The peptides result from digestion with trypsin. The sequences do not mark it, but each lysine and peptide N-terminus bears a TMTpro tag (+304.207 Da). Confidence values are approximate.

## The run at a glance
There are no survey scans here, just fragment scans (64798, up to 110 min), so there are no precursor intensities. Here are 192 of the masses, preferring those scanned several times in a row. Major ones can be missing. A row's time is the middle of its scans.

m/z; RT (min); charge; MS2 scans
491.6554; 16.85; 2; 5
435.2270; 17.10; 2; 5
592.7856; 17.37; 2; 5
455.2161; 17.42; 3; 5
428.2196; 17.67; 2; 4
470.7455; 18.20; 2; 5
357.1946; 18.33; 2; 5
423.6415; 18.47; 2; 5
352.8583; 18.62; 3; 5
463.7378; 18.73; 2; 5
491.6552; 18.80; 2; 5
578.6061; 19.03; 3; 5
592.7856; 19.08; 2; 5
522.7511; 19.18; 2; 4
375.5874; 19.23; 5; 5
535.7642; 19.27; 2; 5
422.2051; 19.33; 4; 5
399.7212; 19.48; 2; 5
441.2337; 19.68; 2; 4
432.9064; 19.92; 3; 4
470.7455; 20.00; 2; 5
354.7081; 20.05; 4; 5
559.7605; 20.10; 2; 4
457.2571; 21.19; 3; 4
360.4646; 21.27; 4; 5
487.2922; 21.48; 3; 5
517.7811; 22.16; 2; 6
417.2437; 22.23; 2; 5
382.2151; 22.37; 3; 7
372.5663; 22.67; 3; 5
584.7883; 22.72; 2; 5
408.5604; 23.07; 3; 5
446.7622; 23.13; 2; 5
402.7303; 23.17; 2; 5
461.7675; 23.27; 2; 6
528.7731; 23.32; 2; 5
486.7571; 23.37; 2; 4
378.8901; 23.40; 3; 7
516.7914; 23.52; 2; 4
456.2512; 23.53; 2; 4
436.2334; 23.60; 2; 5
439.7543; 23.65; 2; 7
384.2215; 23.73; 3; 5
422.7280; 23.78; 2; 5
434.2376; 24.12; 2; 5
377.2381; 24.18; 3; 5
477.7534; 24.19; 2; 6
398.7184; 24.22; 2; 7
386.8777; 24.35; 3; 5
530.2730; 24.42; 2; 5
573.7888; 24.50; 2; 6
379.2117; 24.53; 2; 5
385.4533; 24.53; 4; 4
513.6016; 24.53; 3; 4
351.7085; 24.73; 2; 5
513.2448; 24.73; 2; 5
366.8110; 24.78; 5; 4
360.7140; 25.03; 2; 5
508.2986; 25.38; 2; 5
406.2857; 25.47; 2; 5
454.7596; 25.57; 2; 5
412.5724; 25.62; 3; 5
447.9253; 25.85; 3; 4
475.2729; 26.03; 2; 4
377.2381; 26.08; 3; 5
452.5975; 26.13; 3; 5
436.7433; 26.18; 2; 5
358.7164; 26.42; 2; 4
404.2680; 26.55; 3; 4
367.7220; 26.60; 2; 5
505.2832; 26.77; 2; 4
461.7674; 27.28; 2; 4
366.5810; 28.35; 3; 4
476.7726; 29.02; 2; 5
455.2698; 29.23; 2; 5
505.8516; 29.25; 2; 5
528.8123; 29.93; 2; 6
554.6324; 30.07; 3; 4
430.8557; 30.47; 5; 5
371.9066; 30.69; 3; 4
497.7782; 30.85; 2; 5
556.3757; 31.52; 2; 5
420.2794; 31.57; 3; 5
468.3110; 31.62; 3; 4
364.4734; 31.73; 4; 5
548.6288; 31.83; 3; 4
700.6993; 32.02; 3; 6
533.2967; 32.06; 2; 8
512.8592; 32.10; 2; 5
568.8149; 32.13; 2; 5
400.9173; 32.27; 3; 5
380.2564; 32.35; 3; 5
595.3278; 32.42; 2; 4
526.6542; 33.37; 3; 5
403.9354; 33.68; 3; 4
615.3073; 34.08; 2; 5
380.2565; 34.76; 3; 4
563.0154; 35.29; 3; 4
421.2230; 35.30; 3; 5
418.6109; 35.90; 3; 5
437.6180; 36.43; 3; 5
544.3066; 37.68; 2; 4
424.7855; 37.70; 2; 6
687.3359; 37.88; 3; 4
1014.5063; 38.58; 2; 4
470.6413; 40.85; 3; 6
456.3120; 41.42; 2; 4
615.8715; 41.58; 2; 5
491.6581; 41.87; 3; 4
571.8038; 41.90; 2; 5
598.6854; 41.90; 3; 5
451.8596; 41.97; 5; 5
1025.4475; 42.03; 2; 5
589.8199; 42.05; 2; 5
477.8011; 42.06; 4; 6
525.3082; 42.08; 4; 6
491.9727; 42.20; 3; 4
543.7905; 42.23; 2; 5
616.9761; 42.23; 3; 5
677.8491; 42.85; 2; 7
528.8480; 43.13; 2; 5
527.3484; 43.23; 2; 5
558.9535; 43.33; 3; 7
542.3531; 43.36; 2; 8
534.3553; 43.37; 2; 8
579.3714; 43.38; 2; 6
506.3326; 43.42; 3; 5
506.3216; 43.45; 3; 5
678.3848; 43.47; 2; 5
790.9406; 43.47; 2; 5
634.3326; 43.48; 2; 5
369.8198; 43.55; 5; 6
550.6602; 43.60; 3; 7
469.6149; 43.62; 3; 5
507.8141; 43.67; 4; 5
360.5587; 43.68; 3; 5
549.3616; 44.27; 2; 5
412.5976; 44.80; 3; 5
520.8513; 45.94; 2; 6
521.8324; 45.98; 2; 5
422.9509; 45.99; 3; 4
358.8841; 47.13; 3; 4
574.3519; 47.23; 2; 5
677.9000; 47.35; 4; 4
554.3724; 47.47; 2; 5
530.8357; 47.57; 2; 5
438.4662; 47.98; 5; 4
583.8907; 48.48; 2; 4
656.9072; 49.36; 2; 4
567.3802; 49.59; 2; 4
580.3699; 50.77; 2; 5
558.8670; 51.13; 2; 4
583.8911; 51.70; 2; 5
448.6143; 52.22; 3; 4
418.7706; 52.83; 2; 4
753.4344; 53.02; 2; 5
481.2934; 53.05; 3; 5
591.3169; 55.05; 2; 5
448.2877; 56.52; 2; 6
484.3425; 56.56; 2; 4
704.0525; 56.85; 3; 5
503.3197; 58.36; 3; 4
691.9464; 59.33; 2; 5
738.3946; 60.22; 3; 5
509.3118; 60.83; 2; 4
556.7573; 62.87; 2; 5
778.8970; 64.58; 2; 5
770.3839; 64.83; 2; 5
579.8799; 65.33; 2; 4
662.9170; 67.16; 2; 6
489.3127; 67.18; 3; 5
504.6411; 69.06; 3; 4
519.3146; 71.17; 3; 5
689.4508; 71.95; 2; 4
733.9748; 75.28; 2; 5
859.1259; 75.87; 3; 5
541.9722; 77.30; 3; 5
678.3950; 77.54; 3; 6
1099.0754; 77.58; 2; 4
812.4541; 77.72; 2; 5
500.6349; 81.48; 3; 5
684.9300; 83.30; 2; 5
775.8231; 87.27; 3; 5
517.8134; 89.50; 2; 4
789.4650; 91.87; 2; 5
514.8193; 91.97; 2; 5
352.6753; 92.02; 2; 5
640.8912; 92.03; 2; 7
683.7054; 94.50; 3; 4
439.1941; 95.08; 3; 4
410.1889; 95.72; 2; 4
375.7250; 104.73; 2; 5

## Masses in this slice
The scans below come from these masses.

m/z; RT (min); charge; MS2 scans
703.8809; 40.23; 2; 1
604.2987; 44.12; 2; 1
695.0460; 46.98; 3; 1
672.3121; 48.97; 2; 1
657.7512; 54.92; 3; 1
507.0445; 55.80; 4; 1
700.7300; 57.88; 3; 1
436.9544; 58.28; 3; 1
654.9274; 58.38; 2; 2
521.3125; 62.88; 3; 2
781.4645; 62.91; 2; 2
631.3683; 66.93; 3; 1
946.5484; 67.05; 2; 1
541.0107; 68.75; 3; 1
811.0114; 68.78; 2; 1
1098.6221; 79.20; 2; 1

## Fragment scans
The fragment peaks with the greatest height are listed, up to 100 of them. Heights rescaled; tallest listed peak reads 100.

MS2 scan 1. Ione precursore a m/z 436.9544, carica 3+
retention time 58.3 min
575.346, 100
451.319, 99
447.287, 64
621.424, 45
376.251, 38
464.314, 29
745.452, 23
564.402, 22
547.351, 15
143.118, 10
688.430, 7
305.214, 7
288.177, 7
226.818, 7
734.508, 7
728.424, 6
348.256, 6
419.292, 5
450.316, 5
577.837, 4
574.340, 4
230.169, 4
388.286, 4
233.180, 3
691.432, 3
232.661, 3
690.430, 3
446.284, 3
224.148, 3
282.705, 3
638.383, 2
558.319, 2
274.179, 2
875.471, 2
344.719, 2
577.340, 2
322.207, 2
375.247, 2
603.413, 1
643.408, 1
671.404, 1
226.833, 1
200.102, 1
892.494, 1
Interpreted peaks: 200.102 -> internal-AQ, 282.705 -> y2(2+), 305.214 -> whole tag, 348.256 -> a1, 376.251 -> b1, 419.292 -> a2, 447.287 -> b2, 451.319 -> y1, 547.351 -> a3, 558.319 -> b3-17, 564.402 -> y2, 575.346 -> b3, 603.413 -> y3-18, 621.424 -> y3, 671.404 -> b4-17, 688.430 -> b4, 728.424 -> b5-17, 734.508 -> y4, 745.452 -> b5
Putative peptide: AAQLGLK
Probability correct: 50%
Alternatives: AAQIGLK 50%
I/L variants: identical fragment masses.

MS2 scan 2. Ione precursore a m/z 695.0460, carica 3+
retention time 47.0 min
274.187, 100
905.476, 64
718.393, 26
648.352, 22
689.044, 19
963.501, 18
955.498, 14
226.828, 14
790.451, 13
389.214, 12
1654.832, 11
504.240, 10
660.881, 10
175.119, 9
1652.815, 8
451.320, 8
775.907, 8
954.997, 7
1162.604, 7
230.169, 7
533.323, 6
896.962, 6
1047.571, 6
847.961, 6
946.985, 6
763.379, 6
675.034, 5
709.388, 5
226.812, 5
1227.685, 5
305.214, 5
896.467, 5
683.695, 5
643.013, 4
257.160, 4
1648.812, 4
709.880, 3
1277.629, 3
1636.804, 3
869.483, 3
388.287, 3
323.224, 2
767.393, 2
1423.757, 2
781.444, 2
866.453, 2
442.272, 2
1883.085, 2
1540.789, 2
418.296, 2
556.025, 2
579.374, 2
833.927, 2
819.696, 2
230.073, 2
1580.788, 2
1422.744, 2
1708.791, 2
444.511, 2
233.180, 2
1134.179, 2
Interpreted peaks: 175.119 -> y1, 257.160 -> y2-17, 274.187 -> y2, 305.214 -> whole tag, 389.214 -> y3, 418.296 -> b1, 504.240 -> y4, 533.323 -> b2, 648.352 -> b3, 660.881 -> y8(2+), 689.044 -> precursor-18(3+), 709.388 -> y9-18(2+), 709.880 -> y9-17(2+), 718.393 -> y9(2+), 763.379 -> b4, 767.393 -> y10-17(2+), 775.907 -> y10(2+), 781.444 -> b8-18(2+), 790.451 -> b8(2+), 847.961 -> b9(2+), 896.467 -> b10-18(2+), 896.962 -> b10-17(2+), 905.476 -> b10(2+), 1648.812 -> y11-17
Putative peptide: LDDDRIKDDDVR
Probability correct: 99%
Alternatives: none

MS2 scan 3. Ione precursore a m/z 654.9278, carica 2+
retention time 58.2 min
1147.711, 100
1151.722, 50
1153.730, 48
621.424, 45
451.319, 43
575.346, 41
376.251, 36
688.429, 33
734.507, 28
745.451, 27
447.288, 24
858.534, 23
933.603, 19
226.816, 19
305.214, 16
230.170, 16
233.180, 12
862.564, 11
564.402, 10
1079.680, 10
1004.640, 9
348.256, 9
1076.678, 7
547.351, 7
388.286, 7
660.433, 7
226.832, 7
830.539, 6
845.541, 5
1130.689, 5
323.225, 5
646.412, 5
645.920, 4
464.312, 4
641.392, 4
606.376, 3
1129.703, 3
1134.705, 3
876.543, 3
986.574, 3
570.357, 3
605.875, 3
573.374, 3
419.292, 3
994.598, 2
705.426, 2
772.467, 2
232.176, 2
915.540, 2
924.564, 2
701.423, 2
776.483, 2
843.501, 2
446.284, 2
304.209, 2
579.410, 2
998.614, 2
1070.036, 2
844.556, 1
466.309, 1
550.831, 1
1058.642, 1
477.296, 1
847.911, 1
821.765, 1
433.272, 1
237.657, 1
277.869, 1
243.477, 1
Interpreted peaks: 305.214 -> whole tag, 348.256 -> a1, 376.251 -> b1, 419.292 -> a2, 447.288 -> b2, 451.319 -> y1, 547.351 -> a3, 564.402 -> y2, 575.346 -> b3, 621.424 -> y3, 645.920 -> precursor-18(2+), 646.412 -> precursor-17(2+), 660.433 -> a4, 688.429 -> b4, 734.507 -> y4, 745.451 -> b5, 830.539 -> a6, 845.541 -> y5-17, 858.534 -> b6, 862.564 -> y5, 933.603 -> y6
Putative peptide: AAQLGLK
Probability correct: 50%
Alternatives: AAQIGLK 50%
I/L variants: identical fragment masses.

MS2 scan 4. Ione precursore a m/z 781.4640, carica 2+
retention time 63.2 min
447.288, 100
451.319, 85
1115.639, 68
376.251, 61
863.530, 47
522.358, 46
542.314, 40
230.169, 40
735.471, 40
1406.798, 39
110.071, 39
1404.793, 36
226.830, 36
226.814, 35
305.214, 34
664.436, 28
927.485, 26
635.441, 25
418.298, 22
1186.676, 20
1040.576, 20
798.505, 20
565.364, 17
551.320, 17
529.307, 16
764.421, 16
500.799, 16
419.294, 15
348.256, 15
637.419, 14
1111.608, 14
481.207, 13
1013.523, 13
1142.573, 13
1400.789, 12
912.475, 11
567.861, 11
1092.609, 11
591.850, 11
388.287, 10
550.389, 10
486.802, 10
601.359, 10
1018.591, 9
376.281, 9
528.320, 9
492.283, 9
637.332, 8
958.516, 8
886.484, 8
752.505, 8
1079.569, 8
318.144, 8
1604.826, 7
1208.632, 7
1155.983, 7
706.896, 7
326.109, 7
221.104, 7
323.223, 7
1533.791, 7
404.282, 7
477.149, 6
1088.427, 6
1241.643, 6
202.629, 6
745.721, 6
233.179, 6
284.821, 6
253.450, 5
Interpreted peaks: 305.214 -> whole tag, 318.144 -> internal-PGY, 348.256 -> a1, 376.251 -> b1, 419.294 -> a2, 447.288 -> b2, 451.319 -> y1, 481.207 -> internal-PGYY, 522.358 -> y2, 601.359 -> b4, 635.441 -> y3, 764.421 -> b5, 798.505 -> y4, 927.485 -> b6, 1018.591 -> y6, 1040.576 -> b7, 1111.608 -> b8, 1115.639 -> y7, 1186.676 -> y8
Putative peptide: AAPGYYLAK
Probability correct: 99%
Alternatives: none

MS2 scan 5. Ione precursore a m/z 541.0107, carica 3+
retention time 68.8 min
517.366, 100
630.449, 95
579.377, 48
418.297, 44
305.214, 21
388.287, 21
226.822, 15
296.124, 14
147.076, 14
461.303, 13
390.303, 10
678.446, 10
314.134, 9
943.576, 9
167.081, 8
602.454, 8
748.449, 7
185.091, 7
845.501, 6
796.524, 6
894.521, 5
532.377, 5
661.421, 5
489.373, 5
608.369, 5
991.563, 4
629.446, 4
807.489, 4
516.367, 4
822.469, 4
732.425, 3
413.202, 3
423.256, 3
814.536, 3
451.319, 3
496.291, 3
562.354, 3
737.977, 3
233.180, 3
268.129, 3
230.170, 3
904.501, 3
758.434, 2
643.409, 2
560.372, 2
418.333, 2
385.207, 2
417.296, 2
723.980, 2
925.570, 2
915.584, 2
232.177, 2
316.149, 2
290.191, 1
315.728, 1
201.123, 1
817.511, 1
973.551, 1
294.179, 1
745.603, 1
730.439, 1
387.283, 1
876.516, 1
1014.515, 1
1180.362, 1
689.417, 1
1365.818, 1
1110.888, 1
Interpreted peaks: 147.076 -> y1, 167.081 -> internal-PS-18, 185.091 -> internal-PS, 290.191 -> y2(2+), 296.124 -> internal-PSE-18, 305.214 -> whole tag, 314.134 -> internal-PSE, 316.149 -> internal-SEV, 390.303 -> a1, 413.202 -> internal-PSEV, 418.297 -> b1, 489.373 -> a2, 496.291 -> y6(2+), 517.366 -> b2, 532.377 -> internal-VK, 562.354 -> y2-17, 579.377 -> y2, 602.454 -> a3, 630.449 -> b3, 661.421 -> y3-17, 678.446 -> y3, 737.977 -> b8(2+), 748.449 -> internal-SEVK, 796.524 -> b5-18, 807.489 -> y4, 814.536 -> b5, 845.501 -> internal-PSEVK, 876.516 -> y5-18, 894.521 -> y5, 915.584 -> a6, 925.570 -> b6-18, 943.576 -> b6, 991.563 -> y6
Putative peptide: IVIPSEVKQ
Probability correct: 99%
Alternatives: none

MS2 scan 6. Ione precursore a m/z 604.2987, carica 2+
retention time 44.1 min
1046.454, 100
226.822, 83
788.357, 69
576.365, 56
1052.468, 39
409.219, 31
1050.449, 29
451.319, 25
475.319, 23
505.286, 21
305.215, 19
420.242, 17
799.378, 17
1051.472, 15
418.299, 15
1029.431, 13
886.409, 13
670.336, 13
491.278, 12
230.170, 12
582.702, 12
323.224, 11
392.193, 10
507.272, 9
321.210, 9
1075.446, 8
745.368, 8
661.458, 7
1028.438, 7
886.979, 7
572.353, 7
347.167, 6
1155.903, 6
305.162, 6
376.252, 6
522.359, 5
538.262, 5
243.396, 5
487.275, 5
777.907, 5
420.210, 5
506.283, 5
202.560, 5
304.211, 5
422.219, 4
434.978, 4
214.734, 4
Interpreted peaks: 305.162 -> y2-17, 305.215 -> whole tag, 392.193 -> y3-17, 409.219 -> y3, 420.242 -> b1, 507.272 -> b2, 538.262 -> y4, 670.336 -> b3, 788.357 -> y6, 799.378 -> b4, 886.409 -> b5
Putative peptide: DSYESFR
Probability correct: 98%
Alternatives: none

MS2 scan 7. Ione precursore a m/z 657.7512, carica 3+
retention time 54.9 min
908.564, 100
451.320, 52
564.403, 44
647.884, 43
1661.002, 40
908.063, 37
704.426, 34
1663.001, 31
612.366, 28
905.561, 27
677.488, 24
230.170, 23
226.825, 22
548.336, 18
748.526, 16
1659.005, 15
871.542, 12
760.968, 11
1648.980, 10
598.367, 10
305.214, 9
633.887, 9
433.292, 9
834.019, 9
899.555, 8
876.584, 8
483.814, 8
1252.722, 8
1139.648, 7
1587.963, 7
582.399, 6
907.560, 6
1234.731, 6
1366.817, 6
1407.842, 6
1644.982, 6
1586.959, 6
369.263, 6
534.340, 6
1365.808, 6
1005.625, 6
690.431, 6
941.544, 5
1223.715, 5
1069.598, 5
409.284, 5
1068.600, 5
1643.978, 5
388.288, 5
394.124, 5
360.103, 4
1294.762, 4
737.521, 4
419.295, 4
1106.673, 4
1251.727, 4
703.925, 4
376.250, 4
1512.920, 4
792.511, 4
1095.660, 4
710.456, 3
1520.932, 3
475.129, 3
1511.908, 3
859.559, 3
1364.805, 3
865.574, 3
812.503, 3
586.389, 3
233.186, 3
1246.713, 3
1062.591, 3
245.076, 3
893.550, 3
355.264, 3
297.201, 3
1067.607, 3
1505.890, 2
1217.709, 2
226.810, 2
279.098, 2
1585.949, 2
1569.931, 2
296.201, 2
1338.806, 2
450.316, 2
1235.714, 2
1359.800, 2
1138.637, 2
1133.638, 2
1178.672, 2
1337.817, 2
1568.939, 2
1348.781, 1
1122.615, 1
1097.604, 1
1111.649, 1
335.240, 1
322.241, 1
Interpreted peaks: 305.214 -> whole tag, 369.263 -> b1(2+), 433.292 -> b2(2+), 451.320 -> y1, 483.814 -> b3(2+), 548.336 -> b4(2+), 564.403 -> y2, 612.366 -> b5(2+), 647.884 -> b6(2+), 677.488 -> y3, 704.426 -> b7(2+), 737.521 -> b1, 748.526 -> y4, 760.968 -> b8(2+), 859.559 -> y5-17, 865.574 -> b2, 876.584 -> y5, 1005.625 -> y6, 1095.660 -> b4, 1106.673 -> y7, 1217.709 -> y8-17, 1223.715 -> b5, 1234.731 -> y8, 1294.762 -> b6, 1407.842 -> b7, 1520.932 -> b8
Putative peptide: KQTEQALLK
Probability correct: 99%
Alternatives: none

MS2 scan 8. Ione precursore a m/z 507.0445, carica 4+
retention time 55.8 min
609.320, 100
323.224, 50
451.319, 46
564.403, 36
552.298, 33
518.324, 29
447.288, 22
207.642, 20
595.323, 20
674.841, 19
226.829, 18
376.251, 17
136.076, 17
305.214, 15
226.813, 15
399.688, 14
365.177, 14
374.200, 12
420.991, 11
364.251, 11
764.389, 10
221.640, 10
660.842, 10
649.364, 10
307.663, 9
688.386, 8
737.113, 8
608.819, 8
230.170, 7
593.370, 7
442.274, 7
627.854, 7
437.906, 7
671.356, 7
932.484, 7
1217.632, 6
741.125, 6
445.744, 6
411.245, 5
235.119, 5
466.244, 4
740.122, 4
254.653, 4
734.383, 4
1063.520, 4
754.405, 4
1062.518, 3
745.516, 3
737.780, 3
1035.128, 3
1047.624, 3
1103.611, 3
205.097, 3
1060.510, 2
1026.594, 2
Interpreted peaks: 136.076 -> imm. Y, 221.640 -> b1(2+), 305.214 -> whole tag, 442.274 -> b1, 445.744 -> b4(2+), 451.319 -> y1, 552.298 -> b6(2+), 564.403 -> y2, 609.320 -> b7(2+), 674.841 -> b8(2+), 1217.632 -> b7
Putative peptide: HRYEVNNMLLK
Probability correct: 99%
Alternatives: none

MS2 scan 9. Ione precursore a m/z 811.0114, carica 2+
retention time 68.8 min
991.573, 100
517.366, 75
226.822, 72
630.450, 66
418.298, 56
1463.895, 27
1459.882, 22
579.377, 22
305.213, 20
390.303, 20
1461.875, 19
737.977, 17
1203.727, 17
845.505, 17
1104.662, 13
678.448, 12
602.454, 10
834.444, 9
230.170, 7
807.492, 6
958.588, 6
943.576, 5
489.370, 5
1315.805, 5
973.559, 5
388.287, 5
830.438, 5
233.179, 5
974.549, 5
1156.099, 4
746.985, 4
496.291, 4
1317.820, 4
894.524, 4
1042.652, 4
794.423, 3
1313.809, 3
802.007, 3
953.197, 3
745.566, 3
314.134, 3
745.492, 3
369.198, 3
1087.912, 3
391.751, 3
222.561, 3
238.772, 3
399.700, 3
The same neutral mass as scan 5, in a different charge state and at about the same time. Recurring here: scan 5's b6, b8(2+), y2, y3, y4, y5, y6 and y6(2+).
Interpreted peaks: 305.213 -> whole tag, 314.134 -> internal-PSE, 390.303 -> a1, 418.298 -> b1, 489.370 -> a2, 496.291 -> y6(2+), 517.366 -> b2, 579.377 -> y2, 602.454 -> a3, 630.450 -> b3, 678.448 -> y3, 737.977 -> b8(2+), 802.007 -> precursor-18(2+), 807.492 -> y4, 845.505 -> internal-PSEVK, 894.524 -> y5, 943.576 -> b6, 973.559 -> y6-18, 974.549 -> y6-17, 991.573 -> y6, 1042.652 -> b7, 1104.662 -> y7, 1203.727 -> y8
Putative peptide: IVIPSEVKQ
Probability correct: 99%
Alternatives: none

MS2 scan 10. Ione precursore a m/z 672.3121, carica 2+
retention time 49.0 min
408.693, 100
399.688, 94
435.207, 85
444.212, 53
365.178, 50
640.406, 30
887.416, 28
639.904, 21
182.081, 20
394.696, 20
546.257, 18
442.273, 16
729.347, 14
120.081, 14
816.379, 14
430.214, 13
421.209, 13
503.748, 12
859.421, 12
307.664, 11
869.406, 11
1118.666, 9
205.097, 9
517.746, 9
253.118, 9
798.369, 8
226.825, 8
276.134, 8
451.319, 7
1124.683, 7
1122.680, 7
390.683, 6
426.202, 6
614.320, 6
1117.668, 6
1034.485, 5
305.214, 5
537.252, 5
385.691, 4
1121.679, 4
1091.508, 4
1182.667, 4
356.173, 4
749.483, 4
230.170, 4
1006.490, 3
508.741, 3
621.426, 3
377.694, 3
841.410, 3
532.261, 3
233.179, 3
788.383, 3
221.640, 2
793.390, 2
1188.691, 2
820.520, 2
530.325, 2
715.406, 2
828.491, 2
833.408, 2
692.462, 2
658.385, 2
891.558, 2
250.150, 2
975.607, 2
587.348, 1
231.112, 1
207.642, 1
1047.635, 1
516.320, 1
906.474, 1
Interpreted peaks: 120.081 -> imm. F, 182.081 -> y1, 205.097 -> internal-FG, 253.118 -> y2, 276.134 -> internal-AFG, 305.214 -> whole tag, 399.688 -> b5-18(2+), 408.693 -> b5(2+), 435.207 -> b6-18(2+), 442.273 -> b1, 444.212 -> b6(2+), 508.741 -> b7-18(2+), 517.746 -> b7(2+), 537.252 -> b8-18(2+), 546.257 -> b8(2+), 614.320 -> b3, 729.347 -> b4, 788.383 -> a5, 798.369 -> b5-18, 816.379 -> b5, 859.421 -> a6, 869.406 -> b6-18, 887.416 -> b6, 1006.490 -> a7, 1034.485 -> b7, 1091.508 -> b8
Putative peptide: HGDDSAFGAY
Probability correct: 99%
Alternatives: none

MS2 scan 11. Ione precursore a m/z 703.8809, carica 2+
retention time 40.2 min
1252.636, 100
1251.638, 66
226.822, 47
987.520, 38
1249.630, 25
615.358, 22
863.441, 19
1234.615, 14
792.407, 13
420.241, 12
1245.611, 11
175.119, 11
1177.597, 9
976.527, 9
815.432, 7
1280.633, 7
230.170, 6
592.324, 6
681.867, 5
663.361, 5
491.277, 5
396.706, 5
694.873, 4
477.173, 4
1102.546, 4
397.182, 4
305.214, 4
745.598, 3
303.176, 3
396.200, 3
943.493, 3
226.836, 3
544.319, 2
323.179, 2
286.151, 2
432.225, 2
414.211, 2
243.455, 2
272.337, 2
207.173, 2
Interpreted peaks: 175.119 -> y1, 286.151 -> y2-17, 303.176 -> y2, 305.214 -> whole tag, 414.211 -> y3-17, 420.241 -> b1, 491.277 -> b2, 544.319 -> y4, 592.324 -> b3, 615.358 -> y5, 663.361 -> b4, 694.873 -> precursor-18(2+), 792.407 -> b5, 815.432 -> y7, 863.441 -> b6, 976.527 -> b7, 987.520 -> y9
Putative peptide: DATAEALQQR
Probability correct: 99%
Alternatives: none

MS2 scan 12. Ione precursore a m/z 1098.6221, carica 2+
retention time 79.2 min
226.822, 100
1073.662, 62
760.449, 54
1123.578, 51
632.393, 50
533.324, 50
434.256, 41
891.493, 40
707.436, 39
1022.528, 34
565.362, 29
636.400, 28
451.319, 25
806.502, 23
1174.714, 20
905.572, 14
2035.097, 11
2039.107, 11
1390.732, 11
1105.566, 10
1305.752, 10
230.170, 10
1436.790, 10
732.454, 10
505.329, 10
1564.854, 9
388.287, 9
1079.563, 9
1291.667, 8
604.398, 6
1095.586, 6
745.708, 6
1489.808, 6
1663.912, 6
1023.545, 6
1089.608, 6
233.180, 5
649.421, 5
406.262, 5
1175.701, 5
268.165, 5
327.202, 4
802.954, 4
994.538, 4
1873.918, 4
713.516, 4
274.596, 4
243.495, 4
Interpreted peaks: 268.165 -> internal-PAV, 327.202 -> internal-VVQ, 406.262 -> a1, 434.256 -> b1, 451.319 -> y1, 505.329 -> a2, 533.324 -> b2, 565.362 -> y2, 604.398 -> a3, 632.393 -> b3, 636.400 -> y3, 707.436 -> y4, 732.454 -> a4, 760.449 -> b4, 806.502 -> y5, 891.493 -> b5, 905.572 -> y6, 994.538 -> a6, 1022.528 -> b6, 1073.662 -> y8, 1089.608 -> precursor-18(2+), 1095.586 -> a7, 1105.566 -> b7-18, 1123.578 -> b7, 1174.714 -> y9, 1291.667 -> b9, 1305.752 -> y10, 1390.732 -> b10, 1436.790 -> y11, 1489.808 -> b11, 1564.854 -> y12, 1663.912 -> y13
Putative peptide: EVVQMMTPAVVAANK
Probability correct: 99%
Alternatives: none

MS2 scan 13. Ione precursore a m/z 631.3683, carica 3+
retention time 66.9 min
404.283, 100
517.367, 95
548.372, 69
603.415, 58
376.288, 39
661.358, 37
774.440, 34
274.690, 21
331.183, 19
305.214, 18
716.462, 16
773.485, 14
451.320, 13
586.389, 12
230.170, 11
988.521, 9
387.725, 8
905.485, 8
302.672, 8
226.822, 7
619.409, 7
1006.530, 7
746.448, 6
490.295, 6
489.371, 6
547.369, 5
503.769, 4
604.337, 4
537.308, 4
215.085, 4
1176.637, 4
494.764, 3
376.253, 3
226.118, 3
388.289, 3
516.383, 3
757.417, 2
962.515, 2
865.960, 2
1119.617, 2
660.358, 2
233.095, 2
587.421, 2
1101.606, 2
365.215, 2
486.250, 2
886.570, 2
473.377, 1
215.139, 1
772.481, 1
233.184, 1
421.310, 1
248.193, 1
Interpreted peaks: 226.118 -> internal-GPA, 274.690 -> y2(2+), 305.214 -> whole tag, 376.253 -> b1, 451.320 -> y1, 490.295 -> b2, 548.372 -> y2, 604.337 -> b3, 619.409 -> y3, 661.358 -> b4, 716.462 -> y4, 746.448 -> a5, 757.417 -> b5-17, 773.485 -> y5, 774.440 -> b5, 886.570 -> y6, 905.485 -> b6, 988.521 -> b7-18, 1006.530 -> b7, 1101.606 -> b8-18, 1119.617 -> b8, 1176.637 -> b9
Putative peptide: ANNGLMTLGPAPK
Probability correct: 99%
Alternatives: none

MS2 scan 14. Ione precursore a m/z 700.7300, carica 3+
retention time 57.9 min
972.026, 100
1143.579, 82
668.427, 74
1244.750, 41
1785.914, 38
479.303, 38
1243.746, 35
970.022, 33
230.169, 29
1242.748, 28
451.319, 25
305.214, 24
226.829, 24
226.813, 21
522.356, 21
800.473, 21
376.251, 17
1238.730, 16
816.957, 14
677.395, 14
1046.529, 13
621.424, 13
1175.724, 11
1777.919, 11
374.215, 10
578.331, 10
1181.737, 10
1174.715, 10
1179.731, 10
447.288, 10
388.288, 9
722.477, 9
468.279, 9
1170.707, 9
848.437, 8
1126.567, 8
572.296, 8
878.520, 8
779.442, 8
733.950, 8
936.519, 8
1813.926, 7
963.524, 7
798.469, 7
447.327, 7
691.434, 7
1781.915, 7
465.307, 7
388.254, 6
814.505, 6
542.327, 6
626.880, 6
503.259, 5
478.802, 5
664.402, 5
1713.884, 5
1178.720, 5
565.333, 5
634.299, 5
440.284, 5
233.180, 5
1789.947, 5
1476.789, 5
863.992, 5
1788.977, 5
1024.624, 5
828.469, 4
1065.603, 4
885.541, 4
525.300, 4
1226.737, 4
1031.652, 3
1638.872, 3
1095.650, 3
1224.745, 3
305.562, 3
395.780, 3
Interpreted peaks: 305.214 -> whole tag, 374.215 -> y3, 440.284 -> a1, 468.279 -> b1, 479.303 -> b3(2+), 503.259 -> y4, 525.300 -> b2, 572.296 -> y10(2+), 626.880 -> b6(2+), 634.299 -> y5, 677.395 -> b7(2+), 733.950 -> b8(2+), 779.442 -> y11-18(2+), 816.957 -> y12(2+), 848.437 -> y7, 863.992 -> b10(2+), 963.524 -> b12(2+), 1046.529 -> y9, 1126.567 -> y10-17, 1143.579 -> y10
Putative peptide: YGKPPTTLMEQAR
Probability correct: 99%
Alternatives: none

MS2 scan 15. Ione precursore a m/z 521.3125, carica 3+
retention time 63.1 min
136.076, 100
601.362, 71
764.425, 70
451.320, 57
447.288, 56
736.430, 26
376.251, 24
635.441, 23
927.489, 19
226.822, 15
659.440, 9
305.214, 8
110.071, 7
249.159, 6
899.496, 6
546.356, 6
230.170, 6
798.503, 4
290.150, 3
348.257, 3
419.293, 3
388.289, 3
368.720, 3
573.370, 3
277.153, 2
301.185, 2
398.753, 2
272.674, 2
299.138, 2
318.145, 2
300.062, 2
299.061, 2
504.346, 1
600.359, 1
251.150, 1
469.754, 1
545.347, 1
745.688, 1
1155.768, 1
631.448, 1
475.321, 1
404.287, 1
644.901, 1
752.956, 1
The same neutral mass as scan 4, at another charge and at about the same time. Shared peaks include scan 4's b1, b2, b4, b5, b6, y1, y3 and y4.
Interpreted peaks: 136.076 -> imm. Y, 249.159 -> internal-YL-28, 277.153 -> internal-YL, 305.214 -> whole tag, 318.145 -> internal-PGY, 348.257 -> a1, 376.251 -> b1, 419.293 -> a2, 447.288 -> b2, 451.320 -> y1, 504.346 -> y2-18, 573.370 -> a4, 601.362 -> b4, 635.441 -> y3, 736.430 -> a5, 764.425 -> b5, 798.503 -> y4, 899.496 -> a6, 927.489 -> b6
Putative peptide: AAPGYYLAK
Probability correct: 99%
Alternatives: none

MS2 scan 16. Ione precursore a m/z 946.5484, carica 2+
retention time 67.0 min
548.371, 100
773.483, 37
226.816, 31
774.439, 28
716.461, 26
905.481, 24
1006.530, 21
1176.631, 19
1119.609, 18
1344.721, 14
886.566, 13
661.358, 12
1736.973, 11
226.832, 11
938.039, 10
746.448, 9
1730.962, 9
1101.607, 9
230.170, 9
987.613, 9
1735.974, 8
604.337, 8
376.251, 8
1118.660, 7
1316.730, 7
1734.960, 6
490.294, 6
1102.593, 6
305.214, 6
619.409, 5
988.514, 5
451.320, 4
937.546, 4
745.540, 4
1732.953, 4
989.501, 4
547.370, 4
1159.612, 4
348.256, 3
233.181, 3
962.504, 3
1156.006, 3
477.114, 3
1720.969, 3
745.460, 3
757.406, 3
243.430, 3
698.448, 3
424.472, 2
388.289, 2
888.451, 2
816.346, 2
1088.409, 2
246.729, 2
The same neutral mass as scan 13, at another charge and at about the same time. Recurring here: scan 13's b8, b9, y1, y2, y3, y4, y5 and y6.
Interpreted peaks: 305.214 -> whole tag, 348.256 -> a1, 376.251 -> b1, 451.320 -> y1, 490.294 -> b2, 548.371 -> y2, 604.337 -> b3, 619.409 -> y3, 661.358 -> b4, 698.448 -> y4-18, 716.461 -> y4, 746.448 -> a5, 773.483 -> y5, 774.439 -> b5, 886.566 -> y6, 888.451 -> b6-17, 905.481 -> b6, 937.546 -> precursor-18(2+), 938.039 -> precursor-17(2+), 987.613 -> y7, 988.514 -> b7-18, 989.501 -> b7-17, 1006.530 -> b7, 1101.607 -> b8-18, 1102.593 -> b8-17, 1118.660 -> y8, 1119.609 -> b8, 1159.612 -> b9-17, 1176.631 -> b9, 1316.730 -> a11, 1344.721 -> b11
Putative peptide: ANNGLMTLGPAPK
Probability correct: 99%
Alternatives: none

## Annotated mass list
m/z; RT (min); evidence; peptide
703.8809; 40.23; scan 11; DATAEALQQR
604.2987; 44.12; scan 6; DSYESFR
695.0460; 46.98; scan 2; LDDDRIKDDDVR
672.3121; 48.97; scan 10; HGDDSAFGAY
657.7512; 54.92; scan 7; KQTEQALLK
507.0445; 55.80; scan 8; HRYEVNNMLLK
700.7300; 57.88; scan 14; YGKPPTTLMEQAR
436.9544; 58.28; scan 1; AAQLGLK (I or L uncertain)
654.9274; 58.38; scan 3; AAQLGLK (I or L uncertain)
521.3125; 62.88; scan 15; AAPGYYLAK
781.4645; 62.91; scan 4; AAPGYYLAK
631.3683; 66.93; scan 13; ANNGLMTLGPAPK
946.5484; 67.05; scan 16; ANNGLMTLGPAPK
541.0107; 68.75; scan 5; IVIPSEVKQ
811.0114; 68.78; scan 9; IVIPSEVKQ
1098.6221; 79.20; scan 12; EVVQMMTPAVVAANK